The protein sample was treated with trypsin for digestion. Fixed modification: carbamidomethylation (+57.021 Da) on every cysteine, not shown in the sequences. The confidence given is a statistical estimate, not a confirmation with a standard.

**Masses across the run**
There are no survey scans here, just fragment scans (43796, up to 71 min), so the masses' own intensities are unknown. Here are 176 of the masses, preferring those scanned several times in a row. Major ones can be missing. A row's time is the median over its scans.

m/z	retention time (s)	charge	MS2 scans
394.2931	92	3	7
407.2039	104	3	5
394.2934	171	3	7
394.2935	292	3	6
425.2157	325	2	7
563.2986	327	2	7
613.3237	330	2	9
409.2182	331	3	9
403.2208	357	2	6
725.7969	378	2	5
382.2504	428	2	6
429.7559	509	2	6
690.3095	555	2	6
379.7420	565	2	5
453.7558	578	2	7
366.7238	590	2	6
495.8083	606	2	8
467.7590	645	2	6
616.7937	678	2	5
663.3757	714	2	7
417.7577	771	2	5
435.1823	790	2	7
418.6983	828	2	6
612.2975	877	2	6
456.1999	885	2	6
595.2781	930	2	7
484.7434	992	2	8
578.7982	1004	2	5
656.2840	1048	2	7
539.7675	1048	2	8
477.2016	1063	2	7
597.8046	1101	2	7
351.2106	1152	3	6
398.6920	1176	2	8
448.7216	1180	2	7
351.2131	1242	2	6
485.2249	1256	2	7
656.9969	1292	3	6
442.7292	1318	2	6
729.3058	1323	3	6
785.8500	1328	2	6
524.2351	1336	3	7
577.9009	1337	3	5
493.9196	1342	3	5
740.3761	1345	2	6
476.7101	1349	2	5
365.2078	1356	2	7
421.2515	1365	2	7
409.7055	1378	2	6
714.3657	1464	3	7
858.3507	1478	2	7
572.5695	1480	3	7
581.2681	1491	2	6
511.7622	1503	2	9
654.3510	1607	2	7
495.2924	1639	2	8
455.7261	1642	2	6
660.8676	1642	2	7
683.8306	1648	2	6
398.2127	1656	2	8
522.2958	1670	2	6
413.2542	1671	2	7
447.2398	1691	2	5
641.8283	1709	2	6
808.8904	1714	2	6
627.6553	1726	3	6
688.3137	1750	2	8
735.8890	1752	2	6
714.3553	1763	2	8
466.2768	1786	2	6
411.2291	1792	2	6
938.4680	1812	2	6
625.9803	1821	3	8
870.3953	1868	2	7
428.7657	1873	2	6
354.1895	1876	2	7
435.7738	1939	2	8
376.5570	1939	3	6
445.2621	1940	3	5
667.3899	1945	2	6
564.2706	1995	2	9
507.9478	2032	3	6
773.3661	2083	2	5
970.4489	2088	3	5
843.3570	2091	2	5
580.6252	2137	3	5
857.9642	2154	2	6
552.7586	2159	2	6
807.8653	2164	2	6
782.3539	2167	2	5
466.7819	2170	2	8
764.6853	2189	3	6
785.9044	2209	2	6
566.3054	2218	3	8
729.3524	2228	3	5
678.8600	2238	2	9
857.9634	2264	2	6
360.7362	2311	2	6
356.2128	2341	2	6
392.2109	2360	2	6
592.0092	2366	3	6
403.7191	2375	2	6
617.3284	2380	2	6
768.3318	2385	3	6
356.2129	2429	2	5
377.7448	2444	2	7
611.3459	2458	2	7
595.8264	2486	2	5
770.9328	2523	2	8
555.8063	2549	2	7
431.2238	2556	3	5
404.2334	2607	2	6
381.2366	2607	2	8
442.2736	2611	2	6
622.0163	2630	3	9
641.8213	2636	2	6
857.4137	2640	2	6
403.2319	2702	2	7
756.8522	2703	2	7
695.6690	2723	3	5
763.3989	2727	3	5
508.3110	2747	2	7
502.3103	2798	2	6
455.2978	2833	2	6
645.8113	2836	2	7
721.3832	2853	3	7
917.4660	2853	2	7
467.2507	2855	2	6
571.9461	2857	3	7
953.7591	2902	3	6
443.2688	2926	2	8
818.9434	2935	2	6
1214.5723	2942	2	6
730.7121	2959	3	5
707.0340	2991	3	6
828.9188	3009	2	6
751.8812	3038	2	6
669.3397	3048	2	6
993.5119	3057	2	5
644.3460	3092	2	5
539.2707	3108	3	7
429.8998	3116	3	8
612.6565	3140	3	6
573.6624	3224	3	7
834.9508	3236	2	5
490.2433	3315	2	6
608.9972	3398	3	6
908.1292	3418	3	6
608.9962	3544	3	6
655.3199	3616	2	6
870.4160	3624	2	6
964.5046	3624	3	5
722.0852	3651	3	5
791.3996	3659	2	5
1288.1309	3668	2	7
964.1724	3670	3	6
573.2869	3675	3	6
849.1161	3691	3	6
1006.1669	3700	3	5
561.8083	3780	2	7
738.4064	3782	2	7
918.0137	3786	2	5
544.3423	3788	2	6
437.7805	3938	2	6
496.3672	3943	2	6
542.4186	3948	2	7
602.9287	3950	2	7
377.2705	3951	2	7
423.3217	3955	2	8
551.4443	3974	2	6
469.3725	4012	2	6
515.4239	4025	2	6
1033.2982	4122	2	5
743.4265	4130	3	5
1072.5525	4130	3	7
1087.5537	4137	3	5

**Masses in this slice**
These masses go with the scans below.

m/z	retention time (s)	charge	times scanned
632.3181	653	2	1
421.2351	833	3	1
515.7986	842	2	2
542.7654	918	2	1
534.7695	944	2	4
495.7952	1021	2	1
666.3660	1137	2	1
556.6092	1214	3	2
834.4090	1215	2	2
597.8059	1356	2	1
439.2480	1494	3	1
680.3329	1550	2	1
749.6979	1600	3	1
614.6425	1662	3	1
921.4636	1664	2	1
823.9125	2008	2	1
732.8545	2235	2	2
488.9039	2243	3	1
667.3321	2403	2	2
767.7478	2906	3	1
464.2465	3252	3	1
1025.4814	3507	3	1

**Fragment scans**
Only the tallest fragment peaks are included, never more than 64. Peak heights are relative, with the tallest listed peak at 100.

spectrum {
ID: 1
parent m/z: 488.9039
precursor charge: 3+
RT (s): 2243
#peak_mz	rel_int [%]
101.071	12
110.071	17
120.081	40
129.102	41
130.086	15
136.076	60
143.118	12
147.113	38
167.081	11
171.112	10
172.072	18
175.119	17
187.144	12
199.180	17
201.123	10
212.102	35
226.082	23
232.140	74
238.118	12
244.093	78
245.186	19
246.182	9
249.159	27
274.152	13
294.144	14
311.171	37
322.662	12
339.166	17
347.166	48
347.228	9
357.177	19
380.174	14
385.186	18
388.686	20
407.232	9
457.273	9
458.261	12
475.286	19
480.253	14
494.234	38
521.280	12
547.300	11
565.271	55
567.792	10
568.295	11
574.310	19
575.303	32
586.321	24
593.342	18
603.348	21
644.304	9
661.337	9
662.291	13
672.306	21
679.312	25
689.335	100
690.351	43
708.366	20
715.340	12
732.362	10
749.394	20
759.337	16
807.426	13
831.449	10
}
What it could be:
#1 DFRGVNPNAFDGR (very high, 99%)
Fragment annotation:
120.081,immonium F
175.119,y1
232.140,y2
311.171,internal-VNP
347.166,y3
380.174,y7-NH3 2+
385.186,b7-NH3 2+
388.686,y7 2+
494.234,y4
565.271,y5
661.337,a6
662.291,y6-NH3
672.306,b6-NH3
679.312,y6
689.335,b6
759.337,y7-NH3

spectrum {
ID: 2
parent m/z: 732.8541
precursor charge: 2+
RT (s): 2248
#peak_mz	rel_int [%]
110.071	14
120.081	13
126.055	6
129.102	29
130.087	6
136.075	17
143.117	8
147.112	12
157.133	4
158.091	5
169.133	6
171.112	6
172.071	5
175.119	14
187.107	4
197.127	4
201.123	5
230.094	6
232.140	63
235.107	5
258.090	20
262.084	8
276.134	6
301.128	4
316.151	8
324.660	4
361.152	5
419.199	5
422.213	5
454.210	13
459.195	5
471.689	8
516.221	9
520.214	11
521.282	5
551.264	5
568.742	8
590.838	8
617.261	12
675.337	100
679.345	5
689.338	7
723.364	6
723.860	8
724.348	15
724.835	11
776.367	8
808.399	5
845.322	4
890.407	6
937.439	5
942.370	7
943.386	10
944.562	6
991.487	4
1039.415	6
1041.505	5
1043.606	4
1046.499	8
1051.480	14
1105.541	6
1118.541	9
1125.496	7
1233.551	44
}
The same neutral mass as scan 1, in a different charge state and at about the same time. The peaks in common include scan 1's b6, y1 and y2.
What it could be:
#1 DFRGVNPNAFDGR (very high, 99%)
Fragment annotation:
120.081,immonium F
158.091,y1-NH3
175.119,y1
232.140,y2
235.107,a2
419.199,b3
459.195,b4-NH3
551.264,b10-NH3 2+
675.337,y12 2+
689.338,b6
724.348,prec-NH3 2+
776.367,y7
890.407,y8
1046.499,y10
1118.541,b10
1233.551,b11
Likely also present: SDLVNEEATGQFR (2+, m/z 733.35): b3 316.151, y7 808.399, y8 937.439, y9 1051.480

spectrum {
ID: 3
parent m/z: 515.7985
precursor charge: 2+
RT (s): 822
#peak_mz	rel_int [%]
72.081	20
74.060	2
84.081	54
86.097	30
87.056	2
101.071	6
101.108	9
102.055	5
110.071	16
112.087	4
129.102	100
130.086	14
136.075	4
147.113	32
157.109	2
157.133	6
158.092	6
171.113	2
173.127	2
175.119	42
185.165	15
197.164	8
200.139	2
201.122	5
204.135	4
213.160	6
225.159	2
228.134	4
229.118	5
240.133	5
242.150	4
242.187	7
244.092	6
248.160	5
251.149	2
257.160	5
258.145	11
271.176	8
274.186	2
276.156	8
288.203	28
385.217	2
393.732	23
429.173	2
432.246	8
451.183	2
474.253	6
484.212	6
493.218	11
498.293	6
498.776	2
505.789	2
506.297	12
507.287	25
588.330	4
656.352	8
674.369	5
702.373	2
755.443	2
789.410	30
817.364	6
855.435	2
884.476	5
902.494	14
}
What it could be:
#1 KLSNGVGVEK (very high, 99%)
Fragment annotation:
72.081,immonium V
84.081,immonium K-NH3
86.097,immonium L/I
87.056,immonium N
101.108,a1
102.055,immonium E
129.102,y1-H2O
130.086,y1-NH3
147.113,y1
225.159,b2-NH3
242.187,b2
258.145,y2-H2O
276.156,y2
432.246,y4
507.287,prec-NH3 2+
588.330,y6
702.373,y7
755.443,b8
789.410,y8
884.476,b9
902.494,y9

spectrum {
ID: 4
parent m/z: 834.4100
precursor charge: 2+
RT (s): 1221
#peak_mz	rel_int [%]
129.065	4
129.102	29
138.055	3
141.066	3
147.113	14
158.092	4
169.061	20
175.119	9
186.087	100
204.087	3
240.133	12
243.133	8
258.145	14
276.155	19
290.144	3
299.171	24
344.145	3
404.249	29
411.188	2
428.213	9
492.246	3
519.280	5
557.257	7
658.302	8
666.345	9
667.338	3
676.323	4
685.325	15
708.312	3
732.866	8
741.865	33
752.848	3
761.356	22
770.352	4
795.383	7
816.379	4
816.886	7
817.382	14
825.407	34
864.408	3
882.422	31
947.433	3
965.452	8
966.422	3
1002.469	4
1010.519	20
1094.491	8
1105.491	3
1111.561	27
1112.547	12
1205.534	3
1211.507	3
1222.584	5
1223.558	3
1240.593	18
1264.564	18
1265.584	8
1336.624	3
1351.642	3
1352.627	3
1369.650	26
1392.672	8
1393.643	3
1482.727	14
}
What it could be:
#1 GQIEETKSEFDKEK (very high, 99%)
Fragment annotation:
129.102,y1-H2O
147.113,y1
158.092,a2
169.061,b2-NH3
186.087,b2
243.133,internal-IE
258.145,y2-H2O
276.155,y2
299.171,b3
404.249,y3
411.188,b4-NH3
428.213,b4
492.246,internal-KSEF
519.280,y4
557.257,b5
658.302,b6
666.345,y5
676.323,y11-H2O 2+
685.325,y11 2+
732.866,y12-H2O 2+
741.865,y12 2+
752.848,b13-NH3 2+
761.356,b13 2+
795.383,y6
825.407,prec-H2O 2+
864.408,y7-H2O
882.422,y7
1002.469,b9
1010.519,y8
1111.561,y9
1222.584,y10-H2O
1240.593,y10
1264.564,b11
1351.642,y11-H2O
1352.627,y11-NH3
1369.650,y11
1392.672,b12
1482.727,y12

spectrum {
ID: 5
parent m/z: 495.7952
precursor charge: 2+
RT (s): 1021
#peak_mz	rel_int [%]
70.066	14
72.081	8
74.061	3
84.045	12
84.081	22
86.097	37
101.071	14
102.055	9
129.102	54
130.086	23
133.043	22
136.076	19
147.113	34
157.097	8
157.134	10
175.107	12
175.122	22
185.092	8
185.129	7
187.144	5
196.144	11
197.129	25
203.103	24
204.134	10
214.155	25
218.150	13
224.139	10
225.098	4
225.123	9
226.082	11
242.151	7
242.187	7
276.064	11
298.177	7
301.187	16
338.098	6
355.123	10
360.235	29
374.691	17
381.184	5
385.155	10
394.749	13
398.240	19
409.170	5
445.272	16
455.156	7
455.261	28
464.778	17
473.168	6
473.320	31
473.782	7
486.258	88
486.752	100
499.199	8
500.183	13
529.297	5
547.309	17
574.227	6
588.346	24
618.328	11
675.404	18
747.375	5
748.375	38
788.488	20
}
What it could be:
#1 TTLKSELAK (very high, 99%)
Fragment annotation:
74.061,a1
84.045,immonium E-H2O
84.081,immonium K-NH3
86.097,immonium L/I
102.055,immonium E
129.102,y1-H2O
130.086,y1-NH3
147.113,y1
175.107,a2
185.092,b2-H2O
203.103,b2
218.150,y2
298.177,b3-H2O
394.749,y7 2+
445.272,y8 2+
529.297,y5-H2O
547.309,y5
675.404,y6
788.488,y7
Likely also present: QNEYGPPGK (2+, m/z 495.24): y2 204.134, y3 301.187, y4 398.240, y5 455.261, y6 618.328

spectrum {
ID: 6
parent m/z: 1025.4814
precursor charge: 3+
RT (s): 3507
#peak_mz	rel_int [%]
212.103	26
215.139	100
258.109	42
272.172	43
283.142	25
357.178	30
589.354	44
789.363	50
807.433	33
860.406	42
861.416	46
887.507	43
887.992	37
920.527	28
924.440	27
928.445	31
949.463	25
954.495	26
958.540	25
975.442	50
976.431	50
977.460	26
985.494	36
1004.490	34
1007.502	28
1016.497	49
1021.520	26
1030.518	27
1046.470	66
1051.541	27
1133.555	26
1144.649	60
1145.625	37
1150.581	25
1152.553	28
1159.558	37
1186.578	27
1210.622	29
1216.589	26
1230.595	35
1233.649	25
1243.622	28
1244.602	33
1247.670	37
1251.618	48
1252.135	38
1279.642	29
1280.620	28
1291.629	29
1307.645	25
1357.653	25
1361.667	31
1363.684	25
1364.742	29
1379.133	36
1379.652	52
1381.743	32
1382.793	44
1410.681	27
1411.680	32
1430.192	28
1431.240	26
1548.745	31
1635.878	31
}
What it could be:
#1 TITPDAYFAAVDKMADMALADACTAANPR at M+3 (high, 90%)
Fragment annotation:
215.139,b2
258.109,internal-ADA
272.172,y2
283.142,internal-ANP
357.178,internal-AAVD
789.363,y7
860.406,y8
861.416,y8 isotope
1004.490,b19-H2O 2+
1046.470,y10
1150.581,b11
1159.558,y11
1230.595,y12

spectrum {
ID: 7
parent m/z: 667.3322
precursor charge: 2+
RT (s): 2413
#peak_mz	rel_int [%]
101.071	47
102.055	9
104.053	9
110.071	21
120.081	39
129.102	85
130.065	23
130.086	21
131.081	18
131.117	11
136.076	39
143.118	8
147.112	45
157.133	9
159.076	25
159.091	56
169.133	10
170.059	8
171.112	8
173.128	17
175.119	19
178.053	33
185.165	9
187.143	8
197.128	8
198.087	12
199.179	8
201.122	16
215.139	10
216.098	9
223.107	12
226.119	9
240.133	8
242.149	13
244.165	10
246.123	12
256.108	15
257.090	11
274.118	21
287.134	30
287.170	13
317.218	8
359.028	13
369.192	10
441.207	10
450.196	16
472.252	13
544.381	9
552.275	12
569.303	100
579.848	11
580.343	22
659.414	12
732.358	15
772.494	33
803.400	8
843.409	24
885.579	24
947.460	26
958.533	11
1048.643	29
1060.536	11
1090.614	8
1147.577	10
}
What it could be:
#1 WSLGSAYPPNNK (very high, 99%)
Fragment annotation:
129.102,y1-H2O
130.086,y1-NH3
136.076,immonium Y
147.112,y1
159.091,immonium W
198.087,internal-GSA-H2O
216.098,internal-GSA
246.123,a2
256.108,b2-H2O
274.118,b2
369.192,b3-H2O
472.252,y4
552.275,y5-NH3
569.303,y5
732.358,y6
803.400,y7
947.460,y9
1060.536,y10
1147.577,y11

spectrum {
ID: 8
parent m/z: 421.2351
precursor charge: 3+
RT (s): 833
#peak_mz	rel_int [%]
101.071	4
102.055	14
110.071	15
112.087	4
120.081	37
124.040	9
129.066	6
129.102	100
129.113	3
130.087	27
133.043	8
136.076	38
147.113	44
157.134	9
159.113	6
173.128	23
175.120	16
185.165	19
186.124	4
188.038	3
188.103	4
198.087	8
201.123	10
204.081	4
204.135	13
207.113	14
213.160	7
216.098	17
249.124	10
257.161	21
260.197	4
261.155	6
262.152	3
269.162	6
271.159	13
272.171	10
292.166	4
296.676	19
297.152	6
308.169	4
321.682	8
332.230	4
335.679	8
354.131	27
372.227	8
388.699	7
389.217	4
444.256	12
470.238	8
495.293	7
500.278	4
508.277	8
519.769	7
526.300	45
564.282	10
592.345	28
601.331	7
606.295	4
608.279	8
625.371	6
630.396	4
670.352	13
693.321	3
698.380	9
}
What it could be:
#1 SLRSPEPYKGK (very high, 99%)
Fragment annotation:
102.055,immonium E
112.087,immonium R-NH3
129.102,y1-H2O
129.113,immonium R
130.087,y1-NH3
136.076,immonium Y
147.113,y1
173.128,a2
186.124,y2-H2O
201.123,b2
204.135,y2
262.152,b5-H2O 2+
271.159,b5 2+
296.676,y5 2+
332.230,y3
335.679,b6 2+
389.217,internal-PYK
444.256,b4
470.238,internal-RSPE
495.293,y4
592.345,y5
670.352,b6

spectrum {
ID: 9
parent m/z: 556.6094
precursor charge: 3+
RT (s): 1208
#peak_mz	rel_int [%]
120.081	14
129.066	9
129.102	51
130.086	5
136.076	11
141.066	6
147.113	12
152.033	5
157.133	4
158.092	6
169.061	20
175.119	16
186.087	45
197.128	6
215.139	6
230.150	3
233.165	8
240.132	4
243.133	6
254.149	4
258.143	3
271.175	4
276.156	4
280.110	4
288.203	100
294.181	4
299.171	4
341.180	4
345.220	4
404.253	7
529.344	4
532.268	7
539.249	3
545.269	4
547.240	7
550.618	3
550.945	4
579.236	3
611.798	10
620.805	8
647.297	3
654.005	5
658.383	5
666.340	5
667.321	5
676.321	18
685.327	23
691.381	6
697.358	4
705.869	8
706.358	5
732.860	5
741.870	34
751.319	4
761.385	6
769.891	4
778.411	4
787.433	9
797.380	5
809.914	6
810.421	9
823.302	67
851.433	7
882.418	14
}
Same neutral mass as scan 4, in a different charge state and at about the same time. Recurring here: that scan's b3, y1, y2, y3, y5, y7, y11 2+ and y12 2+.
What it could be:
#1 GQIEETKSEFDKEK (very high, 99%)
Fragment annotation:
120.081,immonium F
129.102,y1-H2O
130.086,y1-NH3
147.113,y1
158.092,a2
169.061,b2-NH3
186.087,b2
258.143,y2-H2O
271.175,a3
276.156,y2
299.171,b3
404.253,y3
539.249,b5-H2O
611.798,y10-H2O 2+
620.805,y10 2+
666.340,y5
676.321,y11-H2O 2+
685.327,y11 2+
732.860,y12-H2O 2+
741.870,y12 2+
797.380,y13-NH3 2+
882.418,y7

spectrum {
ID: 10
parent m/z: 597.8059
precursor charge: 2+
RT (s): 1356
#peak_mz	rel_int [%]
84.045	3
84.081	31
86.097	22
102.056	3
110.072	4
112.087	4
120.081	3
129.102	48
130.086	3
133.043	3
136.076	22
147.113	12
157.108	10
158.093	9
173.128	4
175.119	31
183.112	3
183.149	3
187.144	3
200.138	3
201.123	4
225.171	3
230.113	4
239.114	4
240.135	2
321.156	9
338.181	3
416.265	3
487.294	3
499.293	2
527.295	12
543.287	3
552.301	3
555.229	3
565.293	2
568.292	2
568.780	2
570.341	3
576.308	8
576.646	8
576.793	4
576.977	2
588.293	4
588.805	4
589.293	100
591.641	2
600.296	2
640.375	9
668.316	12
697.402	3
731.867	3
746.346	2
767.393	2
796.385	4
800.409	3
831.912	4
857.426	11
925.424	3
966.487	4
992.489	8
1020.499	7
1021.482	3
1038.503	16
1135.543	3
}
What it could be:
#1 RLQEIGCYR (very high, 99%)
Fragment annotation:
84.045,immonium E-H2O
86.097,immonium L/I
102.056,immonium E
112.087,immonium R-NH3
133.043,immonium C(cam)
136.076,immonium Y
157.108,y1-H2O
158.093,y1-NH3
175.119,y1
321.156,y2-NH3
338.181,y2
527.295,b4
555.229,y4
588.805,prec-H2O 2+
589.293,prec-NH3 2+
640.375,b5
668.316,y5
697.402,b6
857.426,b7
925.424,y7
1020.499,b8
1021.482,y8-NH3
1038.503,y8

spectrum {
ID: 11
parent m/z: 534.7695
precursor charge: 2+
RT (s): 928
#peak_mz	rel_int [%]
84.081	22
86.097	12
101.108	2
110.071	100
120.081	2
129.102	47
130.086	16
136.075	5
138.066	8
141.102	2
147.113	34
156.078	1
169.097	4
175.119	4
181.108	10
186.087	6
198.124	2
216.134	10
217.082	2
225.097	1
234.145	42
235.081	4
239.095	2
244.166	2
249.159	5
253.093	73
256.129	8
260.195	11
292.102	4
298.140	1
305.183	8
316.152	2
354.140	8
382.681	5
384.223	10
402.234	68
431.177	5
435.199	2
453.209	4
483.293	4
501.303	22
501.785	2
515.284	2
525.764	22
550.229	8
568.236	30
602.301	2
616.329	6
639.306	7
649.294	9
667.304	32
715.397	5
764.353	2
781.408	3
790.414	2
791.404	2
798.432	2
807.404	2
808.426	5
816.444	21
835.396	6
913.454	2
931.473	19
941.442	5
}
What it could be:
#1 HDTVDVPASK (very high, 99%)
Fragment annotation:
84.081,immonium K-NH3
101.108,immonium K
110.071,immonium H
129.102,y1-H2O
130.086,y1-NH3
141.102,internal-PA-CO
147.113,y1
169.097,internal-PA
216.134,y2-H2O
217.082,internal-DT
225.097,a2
234.145,y2
235.081,b2-H2O
253.093,b2
256.129,internal-PAS
298.140,internal-DTV-H2O
305.183,y3
316.152,internal-DTV
354.140,b3
382.681,b7 2+
384.223,y4-H2O
402.234,y4
431.177,internal-DTVD
435.199,b4-H2O
453.209,b4
483.293,y5-H2O
501.303,y5
525.764,prec-H2O 2+
550.229,b5-H2O
568.236,b5
616.329,y6
639.306,a6
649.294,b6-H2O
667.304,b6
715.397,y7
764.353,b7
798.432,y8-H2O
807.404,a8
816.444,y8
835.396,b8
913.454,y9-H2O
931.473,y9

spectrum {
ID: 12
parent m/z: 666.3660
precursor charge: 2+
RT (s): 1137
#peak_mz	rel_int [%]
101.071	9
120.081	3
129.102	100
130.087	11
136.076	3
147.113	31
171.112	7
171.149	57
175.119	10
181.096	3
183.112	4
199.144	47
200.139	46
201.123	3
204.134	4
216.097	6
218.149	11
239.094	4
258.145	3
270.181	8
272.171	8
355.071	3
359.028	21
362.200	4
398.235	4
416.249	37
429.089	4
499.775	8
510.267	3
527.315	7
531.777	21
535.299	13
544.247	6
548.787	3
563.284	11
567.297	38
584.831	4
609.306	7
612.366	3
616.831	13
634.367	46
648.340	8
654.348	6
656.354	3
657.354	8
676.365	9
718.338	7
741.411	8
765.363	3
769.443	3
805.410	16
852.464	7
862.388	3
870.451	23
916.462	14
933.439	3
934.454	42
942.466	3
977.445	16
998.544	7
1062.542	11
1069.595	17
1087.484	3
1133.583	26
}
What it could be:
#1 VVAKEELM(ox)PTAK (very high, 99%)
Fragment annotation:
129.102,y1-H2O
130.087,y1-NH3
147.113,y1
171.112,internal-VA
171.149,a2
199.144,b2
200.139,y2-H2O
201.123,y2-NH3
218.149,y2
258.145,internal-KE
270.181,b3
398.235,y4-H2O
416.249,y4
499.775,y9-CH4SO 2+
527.315,b5
531.777,y9 2+
535.299,y10-CH4SO 2+
548.787,b10-H2O 2+
563.284,y5
567.297,y10 2+
584.831,y11-CH4SO 2+
612.366,y6-CH4SO
616.831,y11 2+
634.367,prec-CH4SO 2+
656.354,b6
657.354,prec-H2O 2+
676.365,y6
741.411,y7-CH4SO
769.443,b7
805.410,y7
870.451,y8-CH4SO
934.454,y8
998.544,y9-CH4SO
1062.542,y9
1133.583,y10

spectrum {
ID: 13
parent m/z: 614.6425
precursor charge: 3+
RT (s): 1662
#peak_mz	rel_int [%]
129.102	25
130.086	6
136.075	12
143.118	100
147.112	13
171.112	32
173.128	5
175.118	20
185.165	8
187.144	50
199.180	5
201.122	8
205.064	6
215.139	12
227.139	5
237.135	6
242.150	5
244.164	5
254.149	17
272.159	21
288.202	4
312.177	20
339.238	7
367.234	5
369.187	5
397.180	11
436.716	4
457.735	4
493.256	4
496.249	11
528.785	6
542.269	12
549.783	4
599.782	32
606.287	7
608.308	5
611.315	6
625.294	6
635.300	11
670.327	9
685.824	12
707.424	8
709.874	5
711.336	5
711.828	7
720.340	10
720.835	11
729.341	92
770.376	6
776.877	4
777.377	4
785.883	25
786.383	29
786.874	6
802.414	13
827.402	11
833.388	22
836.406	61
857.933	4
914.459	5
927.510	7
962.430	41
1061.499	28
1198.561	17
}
What it could be:
#1 GITISTAHVEYQTEHR (very high, 99%)
Fragment annotation:
136.075,immonium Y
143.118,a2
171.112,b2
173.128,internal-IS-CO
175.118,y1
187.144,internal-IT-CO
201.122,internal-IS
215.139,internal-IT
237.135,internal-HV
244.164,a3
254.149,b3-H2O
272.159,b3
312.177,y2
367.234,b4-H2O
397.180,internal-STAH
542.269,y4
599.782,y9 2+
635.300,y10 2+
670.327,y5
685.824,y11 2+
720.340,y12-H2O 2+
729.341,y12 2+
776.877,y13-H2O 2+
777.377,y13-NH3 2+
785.883,y13 2+
786.383,y13 2+ isotope
827.402,y14-H2O 2+
833.388,y6
836.406,y14 2+
962.430,y7
1061.499,y8
1198.561,y9

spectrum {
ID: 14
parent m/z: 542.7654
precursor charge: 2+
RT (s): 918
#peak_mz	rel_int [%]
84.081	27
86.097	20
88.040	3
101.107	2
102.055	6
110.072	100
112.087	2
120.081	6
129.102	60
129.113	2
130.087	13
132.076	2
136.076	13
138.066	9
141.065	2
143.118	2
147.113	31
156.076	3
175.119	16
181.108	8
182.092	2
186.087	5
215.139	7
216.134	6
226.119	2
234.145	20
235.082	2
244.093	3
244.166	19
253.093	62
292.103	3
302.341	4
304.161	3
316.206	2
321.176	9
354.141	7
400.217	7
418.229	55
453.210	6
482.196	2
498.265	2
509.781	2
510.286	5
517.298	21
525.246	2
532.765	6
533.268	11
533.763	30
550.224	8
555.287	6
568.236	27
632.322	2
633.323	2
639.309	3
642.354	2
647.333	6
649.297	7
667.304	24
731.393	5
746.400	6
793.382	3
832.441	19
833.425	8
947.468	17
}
Compared with scan 11, the neutral mass is about 15.99 Da heavier. Recurring here: that scan's b2, b3, b4, b5, b6, y1 and y2. Shifted by that mass: scan 11's y4 to 418.229, y5 to 517.298, y6 to 632.322, y7 to 731.393, y8 to 832.441.
What it could be:
#1 HDTVDVP(ox)ASK (low, 55%)
Fragment annotation:
84.081,immonium K-NH3
88.040,immonium D
101.107,immonium K
110.072,immonium H
129.102,y1-H2O
130.087,y1-NH3
147.113,y1
216.134,y2-H2O
234.145,y2
235.082,b2-H2O
253.093,b2
354.141,b3
400.217,y4-H2O
418.229,y4
453.210,b4
517.298,y5
533.763,prec-H2O 2+
550.224,b5-H2O
568.236,b5
632.322,y6
639.309,a6
649.297,b6-H2O
667.304,b6
731.393,y7
832.441,y8
947.468,y9

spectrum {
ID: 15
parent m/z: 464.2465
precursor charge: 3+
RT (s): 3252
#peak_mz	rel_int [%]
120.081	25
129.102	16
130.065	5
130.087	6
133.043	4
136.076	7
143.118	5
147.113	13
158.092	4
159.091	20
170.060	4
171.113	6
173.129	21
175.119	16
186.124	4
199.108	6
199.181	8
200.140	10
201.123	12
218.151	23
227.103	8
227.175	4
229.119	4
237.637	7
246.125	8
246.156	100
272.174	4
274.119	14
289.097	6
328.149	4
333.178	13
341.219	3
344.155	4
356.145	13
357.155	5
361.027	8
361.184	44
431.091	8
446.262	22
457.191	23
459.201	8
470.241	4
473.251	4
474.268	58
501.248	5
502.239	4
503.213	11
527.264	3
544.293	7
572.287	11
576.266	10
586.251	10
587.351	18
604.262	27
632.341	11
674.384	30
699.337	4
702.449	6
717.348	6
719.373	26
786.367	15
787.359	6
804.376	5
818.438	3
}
What it could be:
#1 LGLCGAVSWLDAK at M+1 (very high, 99%)
Fragment annotation:
129.102,y1-H2O
130.087,y1-NH3
133.043,immonium C(cam)
143.118,a2
147.113,y1
159.091,immonium W
171.113,b2
200.140,y2-H2O
201.123,y2-NH3
218.151,y2
289.097,internal-CGA
333.178,y3
446.262,y4
473.251,a5
501.248,b5
544.293,a6
572.287,b6
632.341,y5
719.373,y6
818.438,y7

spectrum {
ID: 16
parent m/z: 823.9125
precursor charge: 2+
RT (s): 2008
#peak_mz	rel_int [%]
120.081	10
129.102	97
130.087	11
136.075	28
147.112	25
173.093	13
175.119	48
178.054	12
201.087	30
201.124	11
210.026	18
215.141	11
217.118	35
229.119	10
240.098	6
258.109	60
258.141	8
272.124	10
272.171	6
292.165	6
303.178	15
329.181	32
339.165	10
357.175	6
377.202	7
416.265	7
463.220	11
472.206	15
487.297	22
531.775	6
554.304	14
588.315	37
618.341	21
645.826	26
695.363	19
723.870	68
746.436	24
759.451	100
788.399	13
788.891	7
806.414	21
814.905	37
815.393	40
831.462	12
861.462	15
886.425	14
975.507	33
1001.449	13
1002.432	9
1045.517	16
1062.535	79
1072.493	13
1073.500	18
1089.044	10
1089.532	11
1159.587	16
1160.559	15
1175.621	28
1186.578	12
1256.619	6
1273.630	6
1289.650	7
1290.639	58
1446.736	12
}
What it could be:
#1 AEGVDLSNDKMALQR (very high, 99%)
Fragment annotation:
173.093,a2
175.119,y1
201.087,b2
201.124,internal-LS
229.119,internal-DL
240.098,b3-H2O
258.109,b3
272.124,internal-GVD
303.178,y2
329.181,a4
339.165,b4-H2O
357.175,b4
416.265,y3
472.206,b5
487.297,y4
531.775,y9 2+
588.315,y10 2+
618.341,y5
645.826,y11 2+
695.363,y12 2+
723.870,y13 2+
746.436,y6
788.399,y14 2+
814.905,prec-H2O 2+
815.393,prec-NH3 2+
861.462,y7
975.507,y8
1045.517,y9-NH3
1062.535,y9
1175.621,y10
1273.630,y11-NH3
1290.639,y11
1446.736,y13

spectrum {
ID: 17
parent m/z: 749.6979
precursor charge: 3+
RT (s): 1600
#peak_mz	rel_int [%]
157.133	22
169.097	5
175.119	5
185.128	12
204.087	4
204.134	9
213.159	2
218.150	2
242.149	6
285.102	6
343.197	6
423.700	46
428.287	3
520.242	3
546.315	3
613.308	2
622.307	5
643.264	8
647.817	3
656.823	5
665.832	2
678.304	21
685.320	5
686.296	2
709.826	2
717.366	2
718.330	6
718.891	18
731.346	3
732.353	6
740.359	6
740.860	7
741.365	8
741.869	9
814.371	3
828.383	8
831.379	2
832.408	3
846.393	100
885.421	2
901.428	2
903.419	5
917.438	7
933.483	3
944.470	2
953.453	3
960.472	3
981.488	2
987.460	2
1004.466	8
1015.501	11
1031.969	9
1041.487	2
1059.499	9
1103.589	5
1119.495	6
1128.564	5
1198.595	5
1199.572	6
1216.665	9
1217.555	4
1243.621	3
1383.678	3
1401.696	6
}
What it could be:
#1 ALGTGVDKSGEIDSAPAGTNSDGK (very high, 99%)
Fragment annotation:
157.133,a2
169.097,internal-AP
185.128,b2
204.134,y2
242.149,b3
343.197,b4
423.700,y9 2+
520.242,y5
613.308,b13-H2O 2+
622.307,b13 2+
656.823,b14-H2O 2+
665.832,b14 2+
678.304,y7
709.826,y15 2+
731.346,y8-H2O
740.860,b16-H2O 2+
741.365,b16-NH3 2+
741.869,b16-NH3 2+ isotope
828.383,y9-H2O
846.393,y9
917.438,y10
1004.466,y11
1015.501,b11
1031.969,y22 2+
1119.495,y12
1243.621,b13
1383.678,b15-H2O
1401.696,b15

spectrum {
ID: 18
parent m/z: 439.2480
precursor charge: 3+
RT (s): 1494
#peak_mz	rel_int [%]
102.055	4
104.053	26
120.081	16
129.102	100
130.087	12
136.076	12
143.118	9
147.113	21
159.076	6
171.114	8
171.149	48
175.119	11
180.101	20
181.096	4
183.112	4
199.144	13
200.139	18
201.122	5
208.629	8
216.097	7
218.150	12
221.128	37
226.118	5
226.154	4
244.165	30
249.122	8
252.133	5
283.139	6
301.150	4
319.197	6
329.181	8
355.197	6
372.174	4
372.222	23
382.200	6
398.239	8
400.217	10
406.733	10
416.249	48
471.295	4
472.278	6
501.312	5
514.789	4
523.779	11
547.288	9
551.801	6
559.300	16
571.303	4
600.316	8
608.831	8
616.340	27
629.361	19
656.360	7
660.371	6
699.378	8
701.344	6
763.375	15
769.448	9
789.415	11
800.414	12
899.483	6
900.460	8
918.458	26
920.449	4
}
Compared with scan 12, the neutral mass is about 16.00 Da lighter. Recurring here: scan 12's b2, b6, b7, y1, y2 and y4. Shifted by that mass, divided by the ion's charge: that scan's y5 to 547.288, y6 to 660.371, y7 to 789.415, y8 to 918.458, y9 2+ to 523.779.
What it could be:
#1 VVAKEELMPTAK (very high, 99%)
Fragment annotation:
102.055,immonium E
104.053,immonium M
129.102,y1-H2O
130.087,y1-NH3
147.113,y1
171.149,a2
199.144,b2
200.139,y2-H2O
201.122,y2-NH3
208.629,y4 2+
218.150,y2
319.197,y3
329.181,internal-AKE
372.174,internal-EEL
398.239,y4-H2O
416.249,y4
523.779,y9 2+
547.288,y5
559.300,y10 2+
600.316,y11-NH3 2+
608.831,y11 2+
656.360,b6
660.371,y6
769.448,b7
789.415,y7
918.458,y8

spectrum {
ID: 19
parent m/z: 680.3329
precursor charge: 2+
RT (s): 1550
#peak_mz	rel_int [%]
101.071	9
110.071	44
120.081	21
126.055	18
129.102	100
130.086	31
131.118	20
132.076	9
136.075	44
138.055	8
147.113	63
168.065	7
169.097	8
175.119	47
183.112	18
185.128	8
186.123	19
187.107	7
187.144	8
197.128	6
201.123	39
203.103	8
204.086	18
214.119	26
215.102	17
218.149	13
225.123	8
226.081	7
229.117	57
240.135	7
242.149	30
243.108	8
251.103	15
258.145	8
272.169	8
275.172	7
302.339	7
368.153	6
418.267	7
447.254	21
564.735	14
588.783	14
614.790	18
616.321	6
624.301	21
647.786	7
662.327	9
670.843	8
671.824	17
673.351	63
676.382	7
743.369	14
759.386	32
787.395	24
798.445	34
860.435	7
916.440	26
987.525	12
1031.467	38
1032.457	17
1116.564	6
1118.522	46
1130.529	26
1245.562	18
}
What it could be:
#1 IDVDENPETAQK at M+1 (high, 90%)
Fragment annotation:
101.071,immonium Q
129.102,y1-H2O
130.086,y1-NH3
147.113,y1
201.123,a2
229.117,b2
258.145,y2-NH3
275.172,y2
447.254,y4
673.351,y6
787.395,y7
916.440,y8
1031.467,y9
1130.529,y10
1245.562,y11

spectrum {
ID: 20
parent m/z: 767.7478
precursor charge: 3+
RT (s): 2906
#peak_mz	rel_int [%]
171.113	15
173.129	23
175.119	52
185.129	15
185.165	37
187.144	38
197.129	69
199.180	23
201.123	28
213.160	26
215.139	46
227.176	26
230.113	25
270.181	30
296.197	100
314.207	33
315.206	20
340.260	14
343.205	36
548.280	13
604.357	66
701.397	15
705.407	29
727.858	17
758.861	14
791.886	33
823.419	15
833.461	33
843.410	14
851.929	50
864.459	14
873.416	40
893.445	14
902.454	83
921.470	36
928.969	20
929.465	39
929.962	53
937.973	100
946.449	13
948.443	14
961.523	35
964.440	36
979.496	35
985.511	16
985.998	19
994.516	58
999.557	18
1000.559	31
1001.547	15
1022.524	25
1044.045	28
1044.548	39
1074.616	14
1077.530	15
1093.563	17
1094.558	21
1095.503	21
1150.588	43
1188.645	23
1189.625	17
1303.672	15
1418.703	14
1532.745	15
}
What it could be:
#1 ITVIATGLNDDNLQQTPFGKR (very high, 99%)
Fragment annotation:
171.113,internal-GL
173.129,internal-TV-CO
175.119,y1
185.129,internal-IA
185.165,internal-VI-CO
187.144,a2
197.129,b2-H2O
201.123,internal-TV
213.160,internal-VI
215.139,b2
230.113,internal-QT
296.197,b3-H2O
314.207,b3
343.205,y3-NH3
604.357,y5
705.407,y6
823.419,y14 2+
833.461,y7
843.410,y15-NH3 2+
851.929,y15 2+
893.445,y16-H2O 2+
902.454,y16 2+
928.969,y17-H2O 2+
929.465,y17-NH3 2+
929.962,y17-NH3 2+ isotope
937.973,y17 2+
961.523,y8
985.511,y18-H2O 2+
985.998,y18-NH3 2+
994.516,y18 2+
1044.045,y19 2+
1044.548,y19 2+ isotope
1074.616,y9
1188.645,y10
1303.672,y11
1418.703,y12
1532.745,y13

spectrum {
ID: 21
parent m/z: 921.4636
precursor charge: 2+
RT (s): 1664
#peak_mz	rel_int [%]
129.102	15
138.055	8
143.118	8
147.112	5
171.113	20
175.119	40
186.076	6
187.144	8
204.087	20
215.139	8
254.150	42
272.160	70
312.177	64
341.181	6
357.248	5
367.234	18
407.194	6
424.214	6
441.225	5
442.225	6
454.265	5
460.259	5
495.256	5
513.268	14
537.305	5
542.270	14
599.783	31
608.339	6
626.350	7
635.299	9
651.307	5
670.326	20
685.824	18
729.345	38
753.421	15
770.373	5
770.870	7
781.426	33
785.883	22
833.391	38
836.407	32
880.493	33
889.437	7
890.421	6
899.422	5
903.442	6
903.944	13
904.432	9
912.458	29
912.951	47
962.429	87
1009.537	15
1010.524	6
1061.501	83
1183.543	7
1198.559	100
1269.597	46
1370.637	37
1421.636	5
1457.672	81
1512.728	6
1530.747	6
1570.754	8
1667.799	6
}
The same neutral mass as scan 13, in a different charge state and at about the same time. Recurring here: scan 13's y8, y9, y9 2+, y10 2+, y11 2+, y12 2+, y13 2+ and y14 2+.
What it could be:
#1 GITISTAHVEYQTEHR (very high, 99%)
Fragment annotation:
143.118,a2
171.113,b2
175.119,y1
187.144,internal-IT-CO
215.139,internal-IT
254.150,b3-H2O
272.160,b3
312.177,y2
367.234,b4-H2O
441.225,y3
454.265,b5-H2O
542.270,y4
599.783,y9 2+
626.350,b7-H2O
635.299,y10 2+
670.326,y5
685.824,y11 2+
729.345,y12 2+
753.421,a8
781.426,b8
785.883,y13 2+
833.391,y6
836.407,y14 2+
880.493,b9
912.458,prec-H2O 2+
912.951,prec-NH3 2+
962.429,y7
1009.537,b10
1061.501,y8
1198.559,y9
1269.597,y10
1370.637,y11
1457.672,y12
1512.728,b14-H2O
1530.747,b14
1570.754,y13
1667.799,b15

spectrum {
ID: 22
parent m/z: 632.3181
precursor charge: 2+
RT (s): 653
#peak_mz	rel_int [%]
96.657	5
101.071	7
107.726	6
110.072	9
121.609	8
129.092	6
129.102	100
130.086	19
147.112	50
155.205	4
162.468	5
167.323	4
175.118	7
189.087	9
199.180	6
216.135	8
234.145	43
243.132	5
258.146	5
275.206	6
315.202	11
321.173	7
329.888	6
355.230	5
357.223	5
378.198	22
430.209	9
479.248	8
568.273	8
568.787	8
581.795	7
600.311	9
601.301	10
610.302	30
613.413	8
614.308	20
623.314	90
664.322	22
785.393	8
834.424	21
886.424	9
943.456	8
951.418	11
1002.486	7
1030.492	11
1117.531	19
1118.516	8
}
What it could be:
#1 TGRDGIGGATGSSK (very high, 99%)
Fragment annotation:
129.102,y1-H2O
130.086,y1-NH3
147.112,y1
216.135,y2-H2O
234.145,y2
321.173,y3
378.198,y4
430.209,b4
479.248,y5
581.795,y13 2+
600.311,b6
623.314,prec-H2O 2+
664.322,y8
785.393,b9
834.424,y10
886.424,b10
943.456,b11
1030.492,b12
1117.531,b13

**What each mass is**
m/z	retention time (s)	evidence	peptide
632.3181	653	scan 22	TGRDGIGGATGSSK
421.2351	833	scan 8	SLRSPEPYKGK
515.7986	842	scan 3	KLSNGVGVEK
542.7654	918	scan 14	HDTVDVP(ox)ASK (uncertain)
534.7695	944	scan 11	HDTVDVPASK
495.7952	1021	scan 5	TTLKSELAK
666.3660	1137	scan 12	VVAKEELM(ox)PTAK
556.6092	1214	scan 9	GQIEETKSEFDKEK
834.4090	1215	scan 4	GQIEETKSEFDKEK
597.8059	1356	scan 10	RLQEIGCYR
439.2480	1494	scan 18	VVAKEELMPTAK
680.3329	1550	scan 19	IDVDENPETAQK at M+1
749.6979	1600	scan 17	ALGTGVDKSGEIDSAPAGTNSDGK
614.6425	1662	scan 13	GITISTAHVEYQTEHR
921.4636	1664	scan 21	GITISTAHVEYQTEHR
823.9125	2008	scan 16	AEGVDLSNDKMALQR
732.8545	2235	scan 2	DFRGVNPNAFDGR
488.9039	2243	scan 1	DFRGVNPNAFDGR
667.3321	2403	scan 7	WSLGSAYPPNNK
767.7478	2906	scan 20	ITVIATGLNDDNLQQTPFGKR
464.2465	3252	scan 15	LGLCGAVSWLDAK at M+1
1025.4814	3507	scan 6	TITPDAYFAAVDKMADMALADACTAANPR at M+3